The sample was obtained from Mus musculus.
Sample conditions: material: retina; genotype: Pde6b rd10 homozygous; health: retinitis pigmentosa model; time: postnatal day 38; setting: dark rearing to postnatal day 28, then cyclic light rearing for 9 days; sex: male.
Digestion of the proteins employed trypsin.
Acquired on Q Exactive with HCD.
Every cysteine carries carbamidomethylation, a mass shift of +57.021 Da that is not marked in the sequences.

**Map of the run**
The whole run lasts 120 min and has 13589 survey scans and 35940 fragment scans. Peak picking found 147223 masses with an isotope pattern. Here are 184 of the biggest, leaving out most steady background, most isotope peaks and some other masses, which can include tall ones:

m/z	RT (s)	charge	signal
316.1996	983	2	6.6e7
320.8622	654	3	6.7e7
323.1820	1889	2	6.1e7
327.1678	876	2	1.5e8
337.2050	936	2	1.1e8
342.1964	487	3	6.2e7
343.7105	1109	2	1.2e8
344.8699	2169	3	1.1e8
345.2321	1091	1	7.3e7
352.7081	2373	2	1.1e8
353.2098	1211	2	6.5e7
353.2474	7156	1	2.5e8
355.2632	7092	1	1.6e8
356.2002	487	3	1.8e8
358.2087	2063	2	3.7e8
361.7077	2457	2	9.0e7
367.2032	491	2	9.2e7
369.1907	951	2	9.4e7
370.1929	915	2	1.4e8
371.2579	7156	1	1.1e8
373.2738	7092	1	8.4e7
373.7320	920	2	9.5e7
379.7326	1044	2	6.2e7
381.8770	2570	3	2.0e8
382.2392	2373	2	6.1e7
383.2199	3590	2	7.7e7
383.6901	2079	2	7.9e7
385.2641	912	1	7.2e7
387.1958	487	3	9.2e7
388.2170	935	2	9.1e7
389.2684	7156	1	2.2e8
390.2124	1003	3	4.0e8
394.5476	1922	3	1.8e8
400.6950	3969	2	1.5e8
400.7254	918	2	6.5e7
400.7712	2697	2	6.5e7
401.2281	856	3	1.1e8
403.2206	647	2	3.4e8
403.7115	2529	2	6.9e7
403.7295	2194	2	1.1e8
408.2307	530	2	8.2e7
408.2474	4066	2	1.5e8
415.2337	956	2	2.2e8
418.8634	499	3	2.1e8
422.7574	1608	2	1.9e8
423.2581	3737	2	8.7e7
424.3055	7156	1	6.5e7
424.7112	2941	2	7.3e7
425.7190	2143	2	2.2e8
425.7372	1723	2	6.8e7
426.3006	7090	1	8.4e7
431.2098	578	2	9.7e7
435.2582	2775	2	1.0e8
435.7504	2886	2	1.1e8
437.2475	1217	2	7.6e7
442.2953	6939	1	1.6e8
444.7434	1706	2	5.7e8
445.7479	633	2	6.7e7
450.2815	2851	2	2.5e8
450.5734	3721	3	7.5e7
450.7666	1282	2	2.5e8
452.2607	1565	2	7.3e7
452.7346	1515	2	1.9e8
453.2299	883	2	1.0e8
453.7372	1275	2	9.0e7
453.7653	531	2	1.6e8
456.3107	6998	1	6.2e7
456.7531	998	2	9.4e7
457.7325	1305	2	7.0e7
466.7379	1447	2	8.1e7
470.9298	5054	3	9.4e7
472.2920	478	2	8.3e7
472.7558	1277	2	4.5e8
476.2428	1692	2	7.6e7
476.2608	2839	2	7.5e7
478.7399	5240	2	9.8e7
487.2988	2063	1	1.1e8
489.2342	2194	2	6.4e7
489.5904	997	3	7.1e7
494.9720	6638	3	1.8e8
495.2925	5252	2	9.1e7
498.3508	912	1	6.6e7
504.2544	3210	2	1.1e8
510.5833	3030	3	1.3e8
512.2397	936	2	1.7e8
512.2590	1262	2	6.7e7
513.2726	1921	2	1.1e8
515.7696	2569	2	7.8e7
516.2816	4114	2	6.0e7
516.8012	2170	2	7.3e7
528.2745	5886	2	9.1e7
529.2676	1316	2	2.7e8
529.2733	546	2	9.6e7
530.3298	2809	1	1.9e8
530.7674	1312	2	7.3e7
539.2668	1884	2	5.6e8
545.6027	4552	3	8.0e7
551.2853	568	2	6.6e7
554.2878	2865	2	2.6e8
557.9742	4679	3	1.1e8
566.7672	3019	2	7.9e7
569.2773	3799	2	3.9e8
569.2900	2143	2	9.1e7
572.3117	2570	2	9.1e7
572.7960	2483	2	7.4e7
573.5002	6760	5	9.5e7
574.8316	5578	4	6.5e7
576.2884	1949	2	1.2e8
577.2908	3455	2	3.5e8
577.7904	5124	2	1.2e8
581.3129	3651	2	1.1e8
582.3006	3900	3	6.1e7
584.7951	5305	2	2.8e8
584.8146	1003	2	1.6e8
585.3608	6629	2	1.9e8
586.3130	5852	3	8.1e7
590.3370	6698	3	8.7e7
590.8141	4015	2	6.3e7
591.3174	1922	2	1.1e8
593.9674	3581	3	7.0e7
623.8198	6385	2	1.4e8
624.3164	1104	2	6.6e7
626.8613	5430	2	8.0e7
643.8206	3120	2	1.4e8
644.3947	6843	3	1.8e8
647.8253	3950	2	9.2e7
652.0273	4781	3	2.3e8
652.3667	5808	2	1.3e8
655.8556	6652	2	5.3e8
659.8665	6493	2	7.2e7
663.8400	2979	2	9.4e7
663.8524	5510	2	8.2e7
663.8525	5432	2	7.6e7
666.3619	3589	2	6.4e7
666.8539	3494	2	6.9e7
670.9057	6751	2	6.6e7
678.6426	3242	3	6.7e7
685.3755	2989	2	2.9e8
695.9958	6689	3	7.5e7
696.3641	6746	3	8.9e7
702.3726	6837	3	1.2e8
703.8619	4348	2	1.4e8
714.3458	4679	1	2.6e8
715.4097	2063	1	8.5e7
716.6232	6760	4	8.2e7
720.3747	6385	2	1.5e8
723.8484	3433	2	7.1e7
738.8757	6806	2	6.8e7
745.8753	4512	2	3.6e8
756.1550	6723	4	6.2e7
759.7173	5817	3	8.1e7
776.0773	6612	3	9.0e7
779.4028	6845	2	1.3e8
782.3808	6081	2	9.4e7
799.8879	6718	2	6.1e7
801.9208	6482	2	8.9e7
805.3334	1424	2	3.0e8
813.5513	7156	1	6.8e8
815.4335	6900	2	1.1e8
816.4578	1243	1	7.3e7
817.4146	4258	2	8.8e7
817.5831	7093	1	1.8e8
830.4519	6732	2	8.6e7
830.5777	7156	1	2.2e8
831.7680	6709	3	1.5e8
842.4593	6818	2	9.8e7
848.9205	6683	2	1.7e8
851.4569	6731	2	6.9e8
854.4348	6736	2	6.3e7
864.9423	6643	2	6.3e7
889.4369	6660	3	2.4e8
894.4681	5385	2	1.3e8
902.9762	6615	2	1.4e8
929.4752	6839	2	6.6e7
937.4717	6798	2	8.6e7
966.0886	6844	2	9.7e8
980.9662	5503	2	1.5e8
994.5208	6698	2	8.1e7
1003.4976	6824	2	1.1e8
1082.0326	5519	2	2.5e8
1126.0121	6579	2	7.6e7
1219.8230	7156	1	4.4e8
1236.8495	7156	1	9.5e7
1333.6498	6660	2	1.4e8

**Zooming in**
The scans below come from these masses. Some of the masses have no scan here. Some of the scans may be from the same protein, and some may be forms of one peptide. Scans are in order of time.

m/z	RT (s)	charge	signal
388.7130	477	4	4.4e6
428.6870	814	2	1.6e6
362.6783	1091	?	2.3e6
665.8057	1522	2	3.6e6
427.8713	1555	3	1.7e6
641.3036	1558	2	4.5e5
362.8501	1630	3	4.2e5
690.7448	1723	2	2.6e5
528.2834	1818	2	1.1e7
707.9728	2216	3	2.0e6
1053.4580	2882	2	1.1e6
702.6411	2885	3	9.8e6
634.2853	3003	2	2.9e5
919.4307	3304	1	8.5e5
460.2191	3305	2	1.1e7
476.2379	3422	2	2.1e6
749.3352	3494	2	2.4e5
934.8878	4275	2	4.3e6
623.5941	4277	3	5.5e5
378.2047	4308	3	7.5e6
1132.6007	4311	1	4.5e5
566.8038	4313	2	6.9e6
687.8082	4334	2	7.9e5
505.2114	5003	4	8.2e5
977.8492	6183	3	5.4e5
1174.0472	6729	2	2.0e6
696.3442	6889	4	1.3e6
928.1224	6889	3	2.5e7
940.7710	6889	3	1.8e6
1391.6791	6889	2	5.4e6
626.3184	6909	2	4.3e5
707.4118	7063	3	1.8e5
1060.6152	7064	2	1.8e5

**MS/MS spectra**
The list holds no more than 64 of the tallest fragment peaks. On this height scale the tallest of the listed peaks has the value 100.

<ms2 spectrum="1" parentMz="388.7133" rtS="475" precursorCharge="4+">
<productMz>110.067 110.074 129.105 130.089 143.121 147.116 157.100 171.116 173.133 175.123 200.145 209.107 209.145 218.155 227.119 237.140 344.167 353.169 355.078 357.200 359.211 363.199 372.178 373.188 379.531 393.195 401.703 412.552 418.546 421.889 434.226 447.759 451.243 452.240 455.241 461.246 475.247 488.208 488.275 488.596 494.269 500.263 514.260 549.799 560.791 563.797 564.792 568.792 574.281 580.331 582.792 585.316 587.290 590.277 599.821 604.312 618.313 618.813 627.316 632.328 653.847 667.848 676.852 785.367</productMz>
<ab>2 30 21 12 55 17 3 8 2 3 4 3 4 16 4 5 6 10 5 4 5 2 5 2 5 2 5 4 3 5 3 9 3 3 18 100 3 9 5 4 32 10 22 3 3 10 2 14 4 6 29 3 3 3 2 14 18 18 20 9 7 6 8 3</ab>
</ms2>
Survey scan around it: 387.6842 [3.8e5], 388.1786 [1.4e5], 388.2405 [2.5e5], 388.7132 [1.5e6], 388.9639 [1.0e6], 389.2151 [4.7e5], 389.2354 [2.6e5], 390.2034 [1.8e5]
Ranking:
1) LEAFVRM[Oxidation]IGSSVAR: 35%
Ion assignments: b4 at 461.246; b10++ at 560.791; b11++ at 604.312; b12++ at 653.847

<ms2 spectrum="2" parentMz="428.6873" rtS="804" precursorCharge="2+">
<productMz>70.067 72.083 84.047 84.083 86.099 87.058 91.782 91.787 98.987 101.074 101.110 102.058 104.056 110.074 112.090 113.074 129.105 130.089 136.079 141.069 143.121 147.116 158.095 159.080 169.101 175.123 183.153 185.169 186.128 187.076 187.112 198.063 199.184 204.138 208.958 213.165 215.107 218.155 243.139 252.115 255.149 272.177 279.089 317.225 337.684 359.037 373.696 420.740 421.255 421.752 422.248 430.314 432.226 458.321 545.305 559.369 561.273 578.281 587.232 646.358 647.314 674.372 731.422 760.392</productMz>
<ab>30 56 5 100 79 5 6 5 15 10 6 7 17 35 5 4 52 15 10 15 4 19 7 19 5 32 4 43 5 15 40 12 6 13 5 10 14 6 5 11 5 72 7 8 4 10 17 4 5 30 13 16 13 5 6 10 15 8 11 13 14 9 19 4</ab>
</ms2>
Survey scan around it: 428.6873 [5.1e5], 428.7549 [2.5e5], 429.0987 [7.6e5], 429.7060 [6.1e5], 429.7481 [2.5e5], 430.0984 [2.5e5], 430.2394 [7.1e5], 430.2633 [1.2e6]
Ranking: unassigned

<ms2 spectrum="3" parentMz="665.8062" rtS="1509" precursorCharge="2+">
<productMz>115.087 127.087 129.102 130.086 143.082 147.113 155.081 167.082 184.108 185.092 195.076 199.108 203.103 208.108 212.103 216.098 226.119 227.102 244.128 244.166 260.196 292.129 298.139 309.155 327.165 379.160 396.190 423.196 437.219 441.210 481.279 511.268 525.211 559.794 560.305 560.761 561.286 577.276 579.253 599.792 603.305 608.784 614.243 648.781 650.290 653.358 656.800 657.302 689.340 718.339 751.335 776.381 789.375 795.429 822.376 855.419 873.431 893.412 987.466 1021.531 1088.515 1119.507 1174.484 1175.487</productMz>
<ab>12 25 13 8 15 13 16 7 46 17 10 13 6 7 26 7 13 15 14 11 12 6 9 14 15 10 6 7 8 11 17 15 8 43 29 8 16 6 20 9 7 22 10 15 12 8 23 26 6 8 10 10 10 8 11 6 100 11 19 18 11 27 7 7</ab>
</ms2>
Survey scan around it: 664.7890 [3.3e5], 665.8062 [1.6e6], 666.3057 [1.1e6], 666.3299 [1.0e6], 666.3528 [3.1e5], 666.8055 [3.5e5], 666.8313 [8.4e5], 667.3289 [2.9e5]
Ranking:
1) QPMNAADGAAAGEK: 90%
Ion assignments: y1-H2O at 129.102; y1-NH3 at 130.086; y1 at 147.113; b2-H2O at 208.108; b2 at 226.119; b5-NH3 at 525.211; y7 at 603.305; parent-H2O++ at 656.800; parent-H2O++ 13C at 657.302; y8 at 718.339; y9 at 789.375
Probably co-isolated: AATTNPSQGEDLK, 2+, precursor 666.33. Ions: b2 at 143.082; b3 at 244.128; y2 at 260.196; y5 at 561.286; y7 at 776.381; y8 at 873.431

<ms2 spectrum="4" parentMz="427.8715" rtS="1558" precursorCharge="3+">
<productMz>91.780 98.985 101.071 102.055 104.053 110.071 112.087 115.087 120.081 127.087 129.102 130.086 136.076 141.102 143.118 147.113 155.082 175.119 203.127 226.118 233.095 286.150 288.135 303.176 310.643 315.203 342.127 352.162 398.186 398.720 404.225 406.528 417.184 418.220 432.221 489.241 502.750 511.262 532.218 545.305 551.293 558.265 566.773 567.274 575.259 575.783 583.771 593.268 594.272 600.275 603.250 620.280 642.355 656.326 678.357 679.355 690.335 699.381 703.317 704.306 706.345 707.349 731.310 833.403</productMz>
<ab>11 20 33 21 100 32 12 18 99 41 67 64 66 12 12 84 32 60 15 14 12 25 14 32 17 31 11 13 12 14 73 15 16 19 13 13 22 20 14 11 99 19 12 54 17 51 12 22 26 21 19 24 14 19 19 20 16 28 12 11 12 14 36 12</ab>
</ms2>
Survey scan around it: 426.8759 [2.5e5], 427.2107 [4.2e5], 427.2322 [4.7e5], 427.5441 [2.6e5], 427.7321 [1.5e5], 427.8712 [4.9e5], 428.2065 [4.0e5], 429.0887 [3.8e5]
Ranking:
1) MERDAQFTQR: 99%
Ion assignments: Imm-Q at 101.071; Imm-E at 102.055; Imm-M at 104.053; Imm-R-NH3 at 112.087; Imm-F at 120.081; y1 at 175.119; a2 at 233.095; y2-NH3 at 286.150; y2 at 303.176; y3 at 404.225; y8-NH3++ at 502.750; y8++ at 511.262; b4 at 532.218; y4 at 551.293; y9-H2O++ at 566.773; y9-NH3++ at 567.274; a5 at 575.259; y9++ at 575.783; b5 at 603.250; y5 at 679.355; a6 at 703.317; b6 at 731.310

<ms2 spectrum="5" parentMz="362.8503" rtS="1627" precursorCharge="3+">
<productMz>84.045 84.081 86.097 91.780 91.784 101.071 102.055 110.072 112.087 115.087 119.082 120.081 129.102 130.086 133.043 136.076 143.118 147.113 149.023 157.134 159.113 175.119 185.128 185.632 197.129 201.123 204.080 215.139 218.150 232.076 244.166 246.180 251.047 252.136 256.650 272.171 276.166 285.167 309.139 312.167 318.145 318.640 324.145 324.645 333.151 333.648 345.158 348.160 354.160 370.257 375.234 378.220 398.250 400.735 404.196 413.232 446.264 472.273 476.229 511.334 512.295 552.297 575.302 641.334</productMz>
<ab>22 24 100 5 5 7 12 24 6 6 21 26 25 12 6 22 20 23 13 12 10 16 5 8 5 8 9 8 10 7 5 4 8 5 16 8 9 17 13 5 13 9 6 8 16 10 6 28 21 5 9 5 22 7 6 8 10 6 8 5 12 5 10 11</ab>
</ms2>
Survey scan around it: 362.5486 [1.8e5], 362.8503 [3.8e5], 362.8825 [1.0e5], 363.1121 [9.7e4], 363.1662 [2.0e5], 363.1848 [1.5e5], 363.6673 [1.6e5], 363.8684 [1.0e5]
Ranking:
1) TCALEHVTR: 99%
Ion assignments: Imm-E-H2O at 84.045; Imm-L/I at 86.097; Imm-E at 102.055; Imm-H at 110.072; Imm-R-NH3 at 112.087; Imm-C(cam) at 133.043; y1 at 175.119; y4++ at 256.650; y2 at 276.166; y5-H2O++ at 312.167; internal CAL at 345.158; y3 at 375.234; y7++ at 413.232; y4 at 512.295; y5 at 641.334

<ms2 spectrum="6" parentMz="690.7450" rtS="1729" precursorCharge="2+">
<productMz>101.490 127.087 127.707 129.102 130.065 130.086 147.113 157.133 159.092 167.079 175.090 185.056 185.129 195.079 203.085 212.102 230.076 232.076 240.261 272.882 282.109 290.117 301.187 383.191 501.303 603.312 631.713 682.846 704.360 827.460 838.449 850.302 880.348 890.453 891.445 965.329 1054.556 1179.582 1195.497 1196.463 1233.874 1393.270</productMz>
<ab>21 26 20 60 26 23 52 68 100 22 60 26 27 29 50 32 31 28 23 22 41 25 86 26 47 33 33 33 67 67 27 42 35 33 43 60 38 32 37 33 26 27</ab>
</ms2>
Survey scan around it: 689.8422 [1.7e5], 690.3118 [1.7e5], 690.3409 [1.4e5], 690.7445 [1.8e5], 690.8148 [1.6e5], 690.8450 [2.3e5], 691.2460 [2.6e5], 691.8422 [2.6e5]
Ranking:
1) DNWDDDDDENK: 90%
Ion assignments: y1-H2O at 129.102; y1-NH3 at 130.086; y1 at 147.113; Imm-W at 159.092; b2 at 230.076; y7 at 850.302; y8 at 965.329
Probably co-isolated: AMSTTSVTSSQPGK, 2+, precursor 691.34. Ions: b2 at 203.085; b3 at 290.117; y3 at 301.187; y6 at 603.312; y7 at 704.360; y9 at 890.453; y12 at 1179.582

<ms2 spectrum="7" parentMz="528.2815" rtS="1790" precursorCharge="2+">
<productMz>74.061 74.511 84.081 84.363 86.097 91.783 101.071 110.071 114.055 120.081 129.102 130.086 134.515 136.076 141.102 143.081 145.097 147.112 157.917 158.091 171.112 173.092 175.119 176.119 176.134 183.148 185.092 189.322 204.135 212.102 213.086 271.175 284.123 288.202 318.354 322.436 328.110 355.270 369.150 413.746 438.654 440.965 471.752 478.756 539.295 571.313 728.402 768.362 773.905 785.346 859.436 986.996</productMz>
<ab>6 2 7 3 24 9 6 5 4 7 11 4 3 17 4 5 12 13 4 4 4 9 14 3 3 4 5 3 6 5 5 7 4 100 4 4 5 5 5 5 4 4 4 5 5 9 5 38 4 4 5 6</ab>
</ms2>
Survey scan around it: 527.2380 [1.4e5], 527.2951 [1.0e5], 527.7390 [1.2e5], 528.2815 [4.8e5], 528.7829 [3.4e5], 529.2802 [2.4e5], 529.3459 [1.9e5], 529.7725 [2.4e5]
Ranking: unidentified

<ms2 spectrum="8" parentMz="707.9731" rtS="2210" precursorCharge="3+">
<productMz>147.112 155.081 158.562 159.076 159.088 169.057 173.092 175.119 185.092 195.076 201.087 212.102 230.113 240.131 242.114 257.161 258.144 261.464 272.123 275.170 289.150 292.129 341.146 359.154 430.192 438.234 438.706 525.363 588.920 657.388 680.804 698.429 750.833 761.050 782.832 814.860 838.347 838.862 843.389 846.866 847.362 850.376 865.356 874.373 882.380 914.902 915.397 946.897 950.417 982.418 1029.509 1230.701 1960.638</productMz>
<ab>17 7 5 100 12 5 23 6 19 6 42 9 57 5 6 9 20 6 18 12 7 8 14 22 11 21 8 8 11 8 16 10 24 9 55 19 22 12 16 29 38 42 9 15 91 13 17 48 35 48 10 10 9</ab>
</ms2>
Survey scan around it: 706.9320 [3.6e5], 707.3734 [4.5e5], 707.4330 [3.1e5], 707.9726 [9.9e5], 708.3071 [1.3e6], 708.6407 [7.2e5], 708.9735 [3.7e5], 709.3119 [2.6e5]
Ranking:
1) SAAEAQGM[Oxidation]SREEYEEYQK: 99%
Ion assignments: y1 at 147.112; b2 at 159.076; internal AE-CO at 173.092; internal AE at 201.087; b3-H2O at 212.102; b3 at 230.113; y2-H2O at 257.161; y2-NH3 at 258.144; internal AAE at 272.123; y2 at 275.170; internal YQ at 292.129; b4-H2O at 341.146; b4 at 359.154; b5 at 430.192; y3 at 438.234; y10++ at 680.804; y12-CH4SO++ at 750.833; y12++ at 782.832; y13-CH4SO++ at 814.860; y13-NH3++ at 838.347; y13++ at 846.866; y13++ 13C at 847.362; y14-CH4SO++ at 850.376; y14++ at 882.380; y15-CH4SO++ at 914.902; y15-CH4SO++ 13C at 915.397; y15++ at 946.897; y16-CH4SO++ at 950.417; y16++ at 982.418

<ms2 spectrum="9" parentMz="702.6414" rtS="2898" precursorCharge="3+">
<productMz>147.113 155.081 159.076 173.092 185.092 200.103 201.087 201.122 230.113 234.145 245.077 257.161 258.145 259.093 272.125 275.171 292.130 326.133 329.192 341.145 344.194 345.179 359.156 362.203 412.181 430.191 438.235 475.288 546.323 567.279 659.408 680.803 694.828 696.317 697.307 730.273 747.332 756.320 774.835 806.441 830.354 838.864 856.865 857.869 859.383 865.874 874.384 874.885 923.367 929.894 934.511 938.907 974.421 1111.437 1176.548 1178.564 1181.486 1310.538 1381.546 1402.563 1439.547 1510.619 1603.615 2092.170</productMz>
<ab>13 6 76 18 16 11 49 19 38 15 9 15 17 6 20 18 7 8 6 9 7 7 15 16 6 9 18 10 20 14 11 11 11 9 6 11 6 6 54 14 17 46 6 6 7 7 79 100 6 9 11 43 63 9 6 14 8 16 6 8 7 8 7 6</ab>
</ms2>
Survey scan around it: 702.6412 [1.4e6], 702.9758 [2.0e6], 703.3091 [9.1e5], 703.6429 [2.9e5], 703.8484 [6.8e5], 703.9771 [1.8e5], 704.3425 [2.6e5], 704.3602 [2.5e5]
Compared with scan 8, the neutral mass is about 16.00 Da lighter. The peaks in common include that scan's b2, b3, b4, b5, y1, y2, y3 and y10++. Moved by the same mass, divided by the ion's charge: scan 8's y12++ to 774.835, y13++ to 838.864, y14++ to 874.384, y15++ to 938.907, y16++ to 974.421.
Ranking:
1) SAAEAQGMSREEYEEYQK: 99%
Ion assignments: y1 at 147.113; b2 at 159.076; internal AE-CO at 173.092; internal AQ at 200.103; internal AE at 201.087; b3 at 230.113; y2-H2O at 257.161; y2-NH3 at 258.145; internal EE at 259.093; internal AAE at 272.125; y2 at 275.171; internal YQ at 292.130; b4-H2O at 341.145; b4 at 359.156; b5-H2O at 412.181; b5 at 430.191; y3 at 438.235; y4 at 567.279; y10++ at 680.803; y5 at 696.317; y12++ at 774.835; y13-NH3++ at 830.354; y13++ at 838.864; y6 at 859.383; y14-NH3++ at 865.874; y14++ at 874.384; y14++ 13C at 874.885; y15-H2O++ at 929.894; y15++ at 938.907; y16++ at 974.421

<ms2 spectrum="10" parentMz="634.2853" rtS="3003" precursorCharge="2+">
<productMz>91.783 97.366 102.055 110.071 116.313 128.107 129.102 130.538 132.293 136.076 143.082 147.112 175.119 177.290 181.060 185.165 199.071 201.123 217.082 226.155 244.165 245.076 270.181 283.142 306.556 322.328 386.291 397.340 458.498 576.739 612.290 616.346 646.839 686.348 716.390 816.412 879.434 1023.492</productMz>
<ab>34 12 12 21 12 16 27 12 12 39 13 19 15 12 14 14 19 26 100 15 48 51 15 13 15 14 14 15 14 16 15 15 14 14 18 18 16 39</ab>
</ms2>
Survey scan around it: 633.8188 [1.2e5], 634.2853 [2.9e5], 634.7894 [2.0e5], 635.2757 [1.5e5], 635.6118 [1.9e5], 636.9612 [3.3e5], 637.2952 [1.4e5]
Ranking:
1) DEGSYTLEEPK: 65%
Ion assignments: Imm-E at 102.055; y1-H2O at 129.102; Imm-Y at 136.076; y1 at 147.112; a2 at 217.082; y2-H2O at 226.155; y2 at 244.165; b2 at 245.076; y6 at 716.390; y7 at 879.434; y9 at 1023.492

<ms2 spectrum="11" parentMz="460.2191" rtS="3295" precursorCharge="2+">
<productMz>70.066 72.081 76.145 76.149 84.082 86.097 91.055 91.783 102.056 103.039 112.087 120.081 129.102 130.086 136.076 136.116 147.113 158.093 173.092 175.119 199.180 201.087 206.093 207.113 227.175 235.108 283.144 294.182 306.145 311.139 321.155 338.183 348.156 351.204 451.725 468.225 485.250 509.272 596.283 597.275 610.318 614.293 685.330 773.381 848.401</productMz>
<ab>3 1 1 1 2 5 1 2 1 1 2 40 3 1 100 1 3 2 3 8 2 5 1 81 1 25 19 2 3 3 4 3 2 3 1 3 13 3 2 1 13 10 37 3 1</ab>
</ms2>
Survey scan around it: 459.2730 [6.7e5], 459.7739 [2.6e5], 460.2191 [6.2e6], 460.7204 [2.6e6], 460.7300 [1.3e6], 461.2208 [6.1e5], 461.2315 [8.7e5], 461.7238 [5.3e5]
Ranking:
1) AYAEFYR: 99%
Ion assignments: Imm-E at 102.056; Imm-R-NH3 at 112.087; Imm-F at 120.081; Imm-Y at 136.076; y1-NH3 at 158.093; internal AE-CO at 173.092; y1 at 175.119; internal AE at 201.087; a2 at 207.113; b2 at 235.108; b3 at 306.145; y2-NH3 at 321.155; y2 at 338.183; internal AEF at 348.156; y3-NH3 at 468.225; y3 at 485.250; y4-H2O at 596.283; y4 at 614.293; y5 at 685.330; y6 at 848.401
Probably co-isolated: FYTGTGFK, 2+, precursor 460.73. Ions: y1 at 147.113; y2 at 294.182; b2 at 311.139; y3 at 351.204; y5 at 509.272; y6 at 610.318; y7 at 773.381

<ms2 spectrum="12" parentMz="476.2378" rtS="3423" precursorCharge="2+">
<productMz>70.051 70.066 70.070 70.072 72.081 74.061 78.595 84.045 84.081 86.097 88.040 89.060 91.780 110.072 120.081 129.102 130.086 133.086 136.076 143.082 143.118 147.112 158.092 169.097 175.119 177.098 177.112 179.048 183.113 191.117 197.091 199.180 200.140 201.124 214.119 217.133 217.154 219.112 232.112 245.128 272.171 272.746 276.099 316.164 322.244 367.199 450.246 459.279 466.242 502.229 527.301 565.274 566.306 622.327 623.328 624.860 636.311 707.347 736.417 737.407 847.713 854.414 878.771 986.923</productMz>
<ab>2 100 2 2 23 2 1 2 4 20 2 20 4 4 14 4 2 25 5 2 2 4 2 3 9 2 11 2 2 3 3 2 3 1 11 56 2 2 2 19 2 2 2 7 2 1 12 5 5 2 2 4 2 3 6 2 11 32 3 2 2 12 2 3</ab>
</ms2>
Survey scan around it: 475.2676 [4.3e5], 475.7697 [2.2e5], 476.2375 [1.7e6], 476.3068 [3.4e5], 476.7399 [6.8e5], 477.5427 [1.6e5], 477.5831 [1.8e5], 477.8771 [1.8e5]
Ranking:
1) PFAADFQR: 99%
Ion assignments: Imm-P at 70.066; Imm-Q-NH3 at 84.045; Imm-D at 88.040; Imm-F at 120.081; internal AA at 143.082; y1-NH3 at 158.092; y1 at 175.119; internal FA-CO at 191.117; a2 at 217.133; internal FA at 219.112; b2 at 245.128; b3 at 316.164; y3 at 450.246; b5 at 502.229; y4 at 565.274; y5 at 636.311; y6 at 707.347; y7 at 854.414

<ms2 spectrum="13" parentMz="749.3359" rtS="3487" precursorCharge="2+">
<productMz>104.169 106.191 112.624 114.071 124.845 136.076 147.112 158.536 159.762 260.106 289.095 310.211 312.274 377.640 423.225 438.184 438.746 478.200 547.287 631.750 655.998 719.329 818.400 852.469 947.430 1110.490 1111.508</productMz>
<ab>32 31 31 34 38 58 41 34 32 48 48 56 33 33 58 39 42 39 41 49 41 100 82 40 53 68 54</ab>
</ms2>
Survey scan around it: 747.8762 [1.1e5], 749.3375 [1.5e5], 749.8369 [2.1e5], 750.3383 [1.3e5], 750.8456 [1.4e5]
Ranking:
1) VCQYEVGDDLSGR: 99%
Ion assignments: Imm-Y at 136.076; b2 at 260.106; y5 at 547.287; y7 at 719.329; y8 at 818.400; y9 at 947.430; y10 at 1110.490

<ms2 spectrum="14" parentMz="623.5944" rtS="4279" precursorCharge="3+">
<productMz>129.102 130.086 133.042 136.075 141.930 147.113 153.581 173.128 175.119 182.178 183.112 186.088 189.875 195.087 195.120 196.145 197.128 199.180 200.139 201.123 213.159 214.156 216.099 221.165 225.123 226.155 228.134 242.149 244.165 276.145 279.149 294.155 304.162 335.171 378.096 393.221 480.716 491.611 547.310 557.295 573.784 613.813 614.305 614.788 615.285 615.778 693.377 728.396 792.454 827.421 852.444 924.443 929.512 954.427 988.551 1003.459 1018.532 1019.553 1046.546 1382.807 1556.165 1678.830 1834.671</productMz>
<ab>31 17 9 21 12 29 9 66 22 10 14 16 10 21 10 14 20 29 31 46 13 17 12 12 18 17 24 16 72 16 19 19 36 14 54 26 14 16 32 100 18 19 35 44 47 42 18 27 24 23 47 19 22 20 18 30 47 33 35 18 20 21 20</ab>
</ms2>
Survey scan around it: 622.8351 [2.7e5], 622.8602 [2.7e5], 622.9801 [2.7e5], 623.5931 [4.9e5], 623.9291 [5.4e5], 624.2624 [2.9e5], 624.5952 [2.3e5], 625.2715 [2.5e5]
Ranking:
1) DDM[Oxidation]IFEDCGNVPSEPK: 90%
Ion assignments: y1-H2O at 129.102; y1-NH3 at 130.086; Imm-C(cam) at 133.042; y1 at 147.113; y2-H2O at 226.155; y2 at 244.165; y5++ at 279.149; b3 at 378.096; y5 at 557.295; y8 at 827.421

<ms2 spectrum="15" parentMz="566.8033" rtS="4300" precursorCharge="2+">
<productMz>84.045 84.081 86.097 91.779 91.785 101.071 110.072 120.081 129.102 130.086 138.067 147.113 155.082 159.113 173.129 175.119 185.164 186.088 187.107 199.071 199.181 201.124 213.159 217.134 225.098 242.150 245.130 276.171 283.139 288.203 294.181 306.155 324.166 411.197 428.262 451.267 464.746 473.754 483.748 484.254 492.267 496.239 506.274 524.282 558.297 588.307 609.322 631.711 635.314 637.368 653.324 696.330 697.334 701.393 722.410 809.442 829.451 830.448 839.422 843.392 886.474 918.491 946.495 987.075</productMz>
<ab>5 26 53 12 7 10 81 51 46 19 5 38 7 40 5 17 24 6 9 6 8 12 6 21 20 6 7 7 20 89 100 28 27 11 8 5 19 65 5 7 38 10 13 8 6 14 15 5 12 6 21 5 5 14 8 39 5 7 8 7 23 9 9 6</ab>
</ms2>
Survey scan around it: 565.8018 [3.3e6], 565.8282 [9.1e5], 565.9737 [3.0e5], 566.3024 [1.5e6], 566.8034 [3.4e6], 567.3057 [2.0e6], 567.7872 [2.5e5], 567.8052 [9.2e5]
Ranking:
1) SVHSLISDFK: 99%
Ion assignments: Imm-K-NH3 at 84.081; Imm-L/I at 86.097; Imm-H at 110.072; Imm-F at 120.081; y1-H2O at 129.102; y1-NH3 at 130.086; y1 at 147.113; a2 at 159.113; internal SL-CO at 173.129; b2 at 187.107; internal SL at 201.124; internal HS at 225.098; y2-H2O at 276.171; y2 at 294.181; b3-H2O at 306.155; b3 at 324.166; b4 at 411.197; internal HSLI at 451.267; y8-H2O++ at 464.746; y8++ at 473.754; y4 at 496.239; b5-H2O at 506.274; b5 at 524.282; parent-NH3++ at 558.297; y5 at 609.322; b6 at 637.368; y6 at 722.410; y7 at 809.442; b8 at 839.422; y8 at 946.495
Probably co-isolated: FPGQLNADLR, 2+, precursor 565.80. Ions: y1 at 175.119; b2 at 245.130; y2 at 288.203; y5 at 588.307; y6 at 701.393; y7 at 829.451; y8 at 886.474

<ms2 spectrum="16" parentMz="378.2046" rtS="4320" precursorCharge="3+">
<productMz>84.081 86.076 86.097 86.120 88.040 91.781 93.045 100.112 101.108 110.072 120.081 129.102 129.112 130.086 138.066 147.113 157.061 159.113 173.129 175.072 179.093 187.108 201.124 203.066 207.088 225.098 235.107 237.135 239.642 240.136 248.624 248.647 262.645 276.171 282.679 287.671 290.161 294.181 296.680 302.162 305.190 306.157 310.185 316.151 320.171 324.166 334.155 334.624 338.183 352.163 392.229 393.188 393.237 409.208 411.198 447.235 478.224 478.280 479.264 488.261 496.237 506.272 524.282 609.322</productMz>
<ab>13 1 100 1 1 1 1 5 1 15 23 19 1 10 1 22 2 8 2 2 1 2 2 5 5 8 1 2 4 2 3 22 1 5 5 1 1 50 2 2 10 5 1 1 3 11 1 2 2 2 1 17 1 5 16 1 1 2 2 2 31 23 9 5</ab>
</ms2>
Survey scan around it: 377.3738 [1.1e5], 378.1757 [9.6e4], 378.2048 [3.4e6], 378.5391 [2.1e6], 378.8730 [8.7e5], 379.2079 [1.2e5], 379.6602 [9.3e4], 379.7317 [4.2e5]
The same neutral mass as scan 15, at another charge and at about the same time. The peaks in common include scan 15's b2, b3, b4, b5, y1, y2, y4 and y5.
Ranking:
1) SVHSLISDFK: 99%
Ion assignments: Imm-K-NH3 at 84.081; Imm-L/I at 86.097; Imm-D at 88.040; Imm-K at 101.108; Imm-H at 110.072; Imm-F at 120.081; y1-H2O at 129.102; y1-NH3 at 130.086; y1 at 147.113; a2 at 159.113; internal SL-CO at 173.129; internal SD-CO at 175.072; b2 at 187.108; internal SL at 201.124; internal SD at 203.066; internal HS-H2O at 207.088; internal HS at 225.098; internal VH at 237.135; y4++ at 248.624; b5++ at 262.645; y2-H2O at 276.171; y2 at 294.181; b3-H2O at 306.157; b6-H2O++ at 310.185; internal ISD at 316.151; internal HSL-H2O at 320.171; b3 at 324.166; internal HSL at 338.183; b4-H2O at 393.188; y3 at 409.208; b4 at 411.198; y4-H2O at 478.224; y4 at 496.237; b5-H2O at 506.272; b5 at 524.282; y5 at 609.322

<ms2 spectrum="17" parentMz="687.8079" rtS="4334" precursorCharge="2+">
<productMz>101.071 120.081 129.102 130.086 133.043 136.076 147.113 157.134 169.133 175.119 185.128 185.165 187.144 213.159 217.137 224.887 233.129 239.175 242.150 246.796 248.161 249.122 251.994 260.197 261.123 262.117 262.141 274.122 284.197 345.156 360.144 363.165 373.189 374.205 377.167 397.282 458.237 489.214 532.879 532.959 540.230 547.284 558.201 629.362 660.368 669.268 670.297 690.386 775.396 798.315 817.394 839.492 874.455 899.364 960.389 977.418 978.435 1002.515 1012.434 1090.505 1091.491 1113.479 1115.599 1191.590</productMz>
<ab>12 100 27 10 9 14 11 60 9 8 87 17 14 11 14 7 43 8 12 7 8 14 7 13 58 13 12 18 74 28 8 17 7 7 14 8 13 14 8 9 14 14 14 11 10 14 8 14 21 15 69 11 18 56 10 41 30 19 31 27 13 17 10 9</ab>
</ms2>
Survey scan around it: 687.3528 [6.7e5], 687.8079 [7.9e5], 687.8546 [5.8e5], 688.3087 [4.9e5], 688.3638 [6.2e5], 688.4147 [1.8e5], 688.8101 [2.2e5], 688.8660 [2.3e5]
Ranking:
1) GGFTLTEEYDDK: 99%
Ion assignments: Imm-F at 120.081; y1-H2O at 129.102; y1-NH3 at 130.086; Imm-Y at 136.076; y1 at 147.113; b3 at 262.117; y2 at 262.141; b4-H2O at 345.156; y3-NH3 at 360.144; b4 at 363.165; y3 at 377.167; b5-H2O at 458.237; y4 at 540.230; y5 at 669.268; y6 at 798.315; y7 at 899.364; y8 at 1012.434; b10 at 1113.479

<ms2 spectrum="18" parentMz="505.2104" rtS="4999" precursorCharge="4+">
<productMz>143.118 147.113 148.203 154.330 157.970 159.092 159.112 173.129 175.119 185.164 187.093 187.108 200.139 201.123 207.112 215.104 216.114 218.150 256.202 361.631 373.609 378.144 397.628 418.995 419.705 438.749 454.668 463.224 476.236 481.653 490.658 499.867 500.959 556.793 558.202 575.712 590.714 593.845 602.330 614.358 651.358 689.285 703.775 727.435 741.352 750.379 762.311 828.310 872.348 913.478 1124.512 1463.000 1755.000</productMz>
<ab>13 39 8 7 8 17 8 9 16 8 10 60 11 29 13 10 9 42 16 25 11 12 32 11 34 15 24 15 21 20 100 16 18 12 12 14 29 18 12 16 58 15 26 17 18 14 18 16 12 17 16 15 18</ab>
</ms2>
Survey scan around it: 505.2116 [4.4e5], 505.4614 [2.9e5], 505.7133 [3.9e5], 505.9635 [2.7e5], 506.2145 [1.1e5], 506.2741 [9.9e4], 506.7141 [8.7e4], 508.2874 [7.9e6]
Ranking: no peptide assigned

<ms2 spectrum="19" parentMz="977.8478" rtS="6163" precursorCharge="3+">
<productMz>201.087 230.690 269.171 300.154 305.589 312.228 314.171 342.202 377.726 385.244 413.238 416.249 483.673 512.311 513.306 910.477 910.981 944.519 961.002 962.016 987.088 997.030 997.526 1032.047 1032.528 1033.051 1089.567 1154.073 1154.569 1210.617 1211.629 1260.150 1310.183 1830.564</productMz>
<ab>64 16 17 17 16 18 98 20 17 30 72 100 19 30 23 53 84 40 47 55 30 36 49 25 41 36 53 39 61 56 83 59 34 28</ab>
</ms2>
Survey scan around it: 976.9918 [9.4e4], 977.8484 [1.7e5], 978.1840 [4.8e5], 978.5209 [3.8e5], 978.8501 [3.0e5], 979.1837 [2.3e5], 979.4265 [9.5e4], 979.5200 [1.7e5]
Ranking:
1) AELVVIEDAATPREPAPLN[Deamidated]GSAAELPATK: 85%
Ion assignments: b2 at 201.087; internal LVV at 312.228; b3 at 314.171; internal ELV at 342.202; a4 at 385.244; b4 at 413.238; y4 at 416.249; b5 at 512.311; y18++ at 910.477; y18++ 13C at 910.981; y19++ at 961.002; y21++ at 1032.047; y22++ at 1089.567; y23++ at 1154.073; y23++ 13C at 1154.569; y24++ at 1210.617; y25++ at 1260.150

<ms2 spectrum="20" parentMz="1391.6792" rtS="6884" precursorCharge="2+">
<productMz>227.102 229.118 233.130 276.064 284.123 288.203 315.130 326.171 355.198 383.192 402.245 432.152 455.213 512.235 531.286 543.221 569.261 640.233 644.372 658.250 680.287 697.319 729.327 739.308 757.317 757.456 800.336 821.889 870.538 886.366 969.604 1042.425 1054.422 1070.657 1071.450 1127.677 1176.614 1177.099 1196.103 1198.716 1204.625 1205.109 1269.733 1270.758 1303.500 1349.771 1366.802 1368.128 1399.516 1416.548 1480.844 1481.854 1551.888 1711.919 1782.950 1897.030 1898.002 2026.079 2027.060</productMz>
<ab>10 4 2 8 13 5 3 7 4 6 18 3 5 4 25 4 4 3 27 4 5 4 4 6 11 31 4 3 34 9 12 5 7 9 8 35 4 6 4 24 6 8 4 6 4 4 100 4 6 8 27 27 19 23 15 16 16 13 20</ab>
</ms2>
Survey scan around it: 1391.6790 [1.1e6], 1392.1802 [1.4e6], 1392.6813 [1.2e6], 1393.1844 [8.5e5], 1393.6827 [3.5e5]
Ranking:
1) DCVGPEVENACANPAAGTVILLENLR: 99%
Ion assignments: internal PE at 227.102; internal EV at 229.118; b2 at 276.064; internal GPE at 284.123; y2 at 288.203; internal ENA at 315.130; internal PEV at 326.171; internal VGPE at 383.192; y3 at 402.245; b4 at 432.152; internal PEVE at 455.213; y4 at 531.286; b6-H2O at 640.233; y5 at 644.372; b6 at 658.250; a7 at 729.327; b7-H2O at 739.308; b7 at 757.317; y6 at 757.456; y7 at 870.538; b8 at 886.366; y8 at 969.604; b10-NH3 at 1054.422; y9 at 1070.657; b10 at 1071.450; y10 at 1127.677; y23-NH3++ at 1196.103; y11 at 1198.716; y23++ at 1204.625; y13-NH3 at 1349.771; y13 at 1366.802; b13-NH3 at 1399.516; b13 at 1416.548; y14 at 1480.844; y14 13C at 1481.854; y15 at 1551.888; y16 at 1711.919; y17 at 1782.950

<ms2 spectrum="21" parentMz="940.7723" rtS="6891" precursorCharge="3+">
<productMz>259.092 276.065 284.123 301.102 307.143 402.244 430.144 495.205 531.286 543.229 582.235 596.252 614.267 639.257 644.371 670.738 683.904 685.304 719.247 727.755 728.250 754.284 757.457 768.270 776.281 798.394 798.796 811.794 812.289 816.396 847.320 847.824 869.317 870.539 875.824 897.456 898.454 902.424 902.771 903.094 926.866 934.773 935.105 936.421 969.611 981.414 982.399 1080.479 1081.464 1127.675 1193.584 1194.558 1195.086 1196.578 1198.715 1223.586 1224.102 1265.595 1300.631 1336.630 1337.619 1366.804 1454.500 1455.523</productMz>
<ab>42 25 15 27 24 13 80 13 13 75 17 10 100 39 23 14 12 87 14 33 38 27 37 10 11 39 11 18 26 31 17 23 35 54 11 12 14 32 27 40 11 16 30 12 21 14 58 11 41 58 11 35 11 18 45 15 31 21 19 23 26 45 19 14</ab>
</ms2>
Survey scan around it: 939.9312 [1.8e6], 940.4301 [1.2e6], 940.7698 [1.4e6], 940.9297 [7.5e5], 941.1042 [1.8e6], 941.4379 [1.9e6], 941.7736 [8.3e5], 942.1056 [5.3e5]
Ranking:
1) DCVGPEVENACANPAAGTVILLENLR + a potassium ion in place of a proton (+37.956 Da) (site open): 40%
Ion assignments: b2 at 276.065; y3 at 402.244; y4 at 531.286; y5 at 644.371; y13++ at 683.904; y6 at 757.457; y7 at 870.539; y25+++ at 902.424; parent-H2O+++ at 934.773; parent-NH3+++ at 935.105; y8 at 969.611; y10 at 1127.675; y22++ at 1195.086; y11 at 1198.715; y23++ at 1223.586; y13 at 1366.804; b13 at 1454.500

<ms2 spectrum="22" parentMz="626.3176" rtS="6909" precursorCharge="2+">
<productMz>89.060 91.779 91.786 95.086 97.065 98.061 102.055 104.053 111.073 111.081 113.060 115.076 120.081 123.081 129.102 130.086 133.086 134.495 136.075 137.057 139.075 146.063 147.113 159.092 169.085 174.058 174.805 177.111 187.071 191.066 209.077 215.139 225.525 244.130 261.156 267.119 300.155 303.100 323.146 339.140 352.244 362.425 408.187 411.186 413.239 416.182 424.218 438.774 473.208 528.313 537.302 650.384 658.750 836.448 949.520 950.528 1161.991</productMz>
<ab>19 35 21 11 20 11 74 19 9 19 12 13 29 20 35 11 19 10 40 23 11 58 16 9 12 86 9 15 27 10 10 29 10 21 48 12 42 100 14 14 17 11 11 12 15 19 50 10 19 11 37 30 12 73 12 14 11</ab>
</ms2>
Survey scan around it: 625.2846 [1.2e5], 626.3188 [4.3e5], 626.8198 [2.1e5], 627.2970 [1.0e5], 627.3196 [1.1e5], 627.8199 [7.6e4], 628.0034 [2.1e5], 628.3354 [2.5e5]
Ranking:
1) [Acetyl]-MELGELLYNK: 99%
Ion assignments: Imm-E at 102.055; Imm-M at 104.053; y1-H2O at 129.102; y1-NH3 at 130.086; Imm-Y at 136.075; a1 at 146.063; y1 at 147.113; b1 at 174.058; internal GE at 187.071; y2-NH3 at 244.130; y2 at 261.156; internal ELG at 300.155; b2 at 303.100; internal LGEL at 413.239; b3 at 416.182; y3 at 424.218; b4 at 473.208; y4 at 537.302; y5 at 650.384; y7 at 836.448; y8 at 949.520; y8 13C at 950.528

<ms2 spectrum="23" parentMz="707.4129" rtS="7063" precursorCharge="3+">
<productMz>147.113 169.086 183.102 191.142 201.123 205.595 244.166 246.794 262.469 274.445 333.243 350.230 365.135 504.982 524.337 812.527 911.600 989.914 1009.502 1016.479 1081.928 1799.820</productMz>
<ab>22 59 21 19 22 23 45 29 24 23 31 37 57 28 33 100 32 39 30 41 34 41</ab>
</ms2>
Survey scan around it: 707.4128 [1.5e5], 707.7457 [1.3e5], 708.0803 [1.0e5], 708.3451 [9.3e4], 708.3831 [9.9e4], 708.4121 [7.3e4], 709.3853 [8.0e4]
Ranking:
1) ISPILNLEEEAVGAITILPK: 90%
Ion assignments: y1 at 147.113; b2 at 201.123; y2 at 244.166; b5 at 524.337; y8 at 812.527; y9 at 911.600

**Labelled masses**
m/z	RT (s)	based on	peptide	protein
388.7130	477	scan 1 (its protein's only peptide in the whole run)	LEAFVRM[Oxidation]IGSSVAR (only a guess)	Bloc1s4, if the peptide is right (rests on one peptide)
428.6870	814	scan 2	no label	-
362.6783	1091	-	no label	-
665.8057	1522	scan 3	QPMNAADGAAAGEK	Slc3a2
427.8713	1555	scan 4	MERDAQFTQR	Cplx3
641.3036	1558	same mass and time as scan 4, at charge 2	MERDAQFTQR	Cplx3
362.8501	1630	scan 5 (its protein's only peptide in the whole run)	TCALEHVTR	Plekho2 (rests on one peptide)
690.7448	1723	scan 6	DNWDDDDDENK	Eif3j1 (or a close relative)
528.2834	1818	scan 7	no label	-
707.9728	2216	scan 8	SAAEAQGM[Oxidation]SREEYEEYQK	Cplx3
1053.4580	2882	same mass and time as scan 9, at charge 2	SAAEAQGMSREEYEEYQK	Cplx3
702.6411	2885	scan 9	SAAEAQGMSREEYEEYQK	Cplx3
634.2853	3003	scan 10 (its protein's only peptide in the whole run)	DEGSYTLEEPK (uncertain)	Sdc3, if the peptide is right (rests on one peptide)
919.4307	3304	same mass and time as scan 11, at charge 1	AYAEFYR	Cox6c
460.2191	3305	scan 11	AYAEFYR	Cox6c
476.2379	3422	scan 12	PFAADFQR	Gbe1
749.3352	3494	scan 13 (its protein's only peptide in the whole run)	VCQYEVGDDLSGR	Sptan1 (rests on one peptide)
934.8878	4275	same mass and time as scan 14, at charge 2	DDM[Oxidation]IFEDCGNVPSEPK	Atp1b1
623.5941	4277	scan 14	DDM[Oxidation]IFEDCGNVPSEPK	Atp1b1
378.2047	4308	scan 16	SVHSLISDFK	Stxbp1
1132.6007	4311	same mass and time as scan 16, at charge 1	SVHSLISDFK	Stxbp1
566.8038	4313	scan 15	SVHSLISDFK	Stxbp1
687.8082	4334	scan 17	GGFTLTEEYDDK	a variant or close relative of Slc8a1
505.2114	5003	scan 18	no label	-
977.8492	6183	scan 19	AELVVIEDAATPREPAPLN[Deamidated]GSAAELPATK	Palm
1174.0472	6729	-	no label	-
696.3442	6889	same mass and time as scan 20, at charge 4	DCVGPEVENACANPAAGTVILLENLR	Pgk1
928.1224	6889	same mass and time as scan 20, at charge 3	DCVGPEVENACANPAAGTVILLENLR	Pgk1
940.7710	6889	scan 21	DCVGPEVENACANPAAGTVILLENLR with a potassium ion in place of a proton (+37.956 Da); the site is not settled (only a guess)	Pgk1, if the peptide is right
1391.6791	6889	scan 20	DCVGPEVENACANPAAGTVILLENLR	Pgk1
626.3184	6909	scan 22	[Acetyl]-MELGELLYNK	Dctn5
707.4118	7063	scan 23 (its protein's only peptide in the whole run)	ISPILNLEEEAVGAITILPK	Grm6 (rests on one peptide)
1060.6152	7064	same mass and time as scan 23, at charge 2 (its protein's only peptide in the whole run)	ISPILNLEEEAVGAITILPK	Grm6 (rests on one peptide)

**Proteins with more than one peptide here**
- Scans 4, 8 and 9: 2 peptides of Complexin-3 (Cplx3, Q8R1B5). These scans cover residues 32-49 and 56-65 of its 158 residues.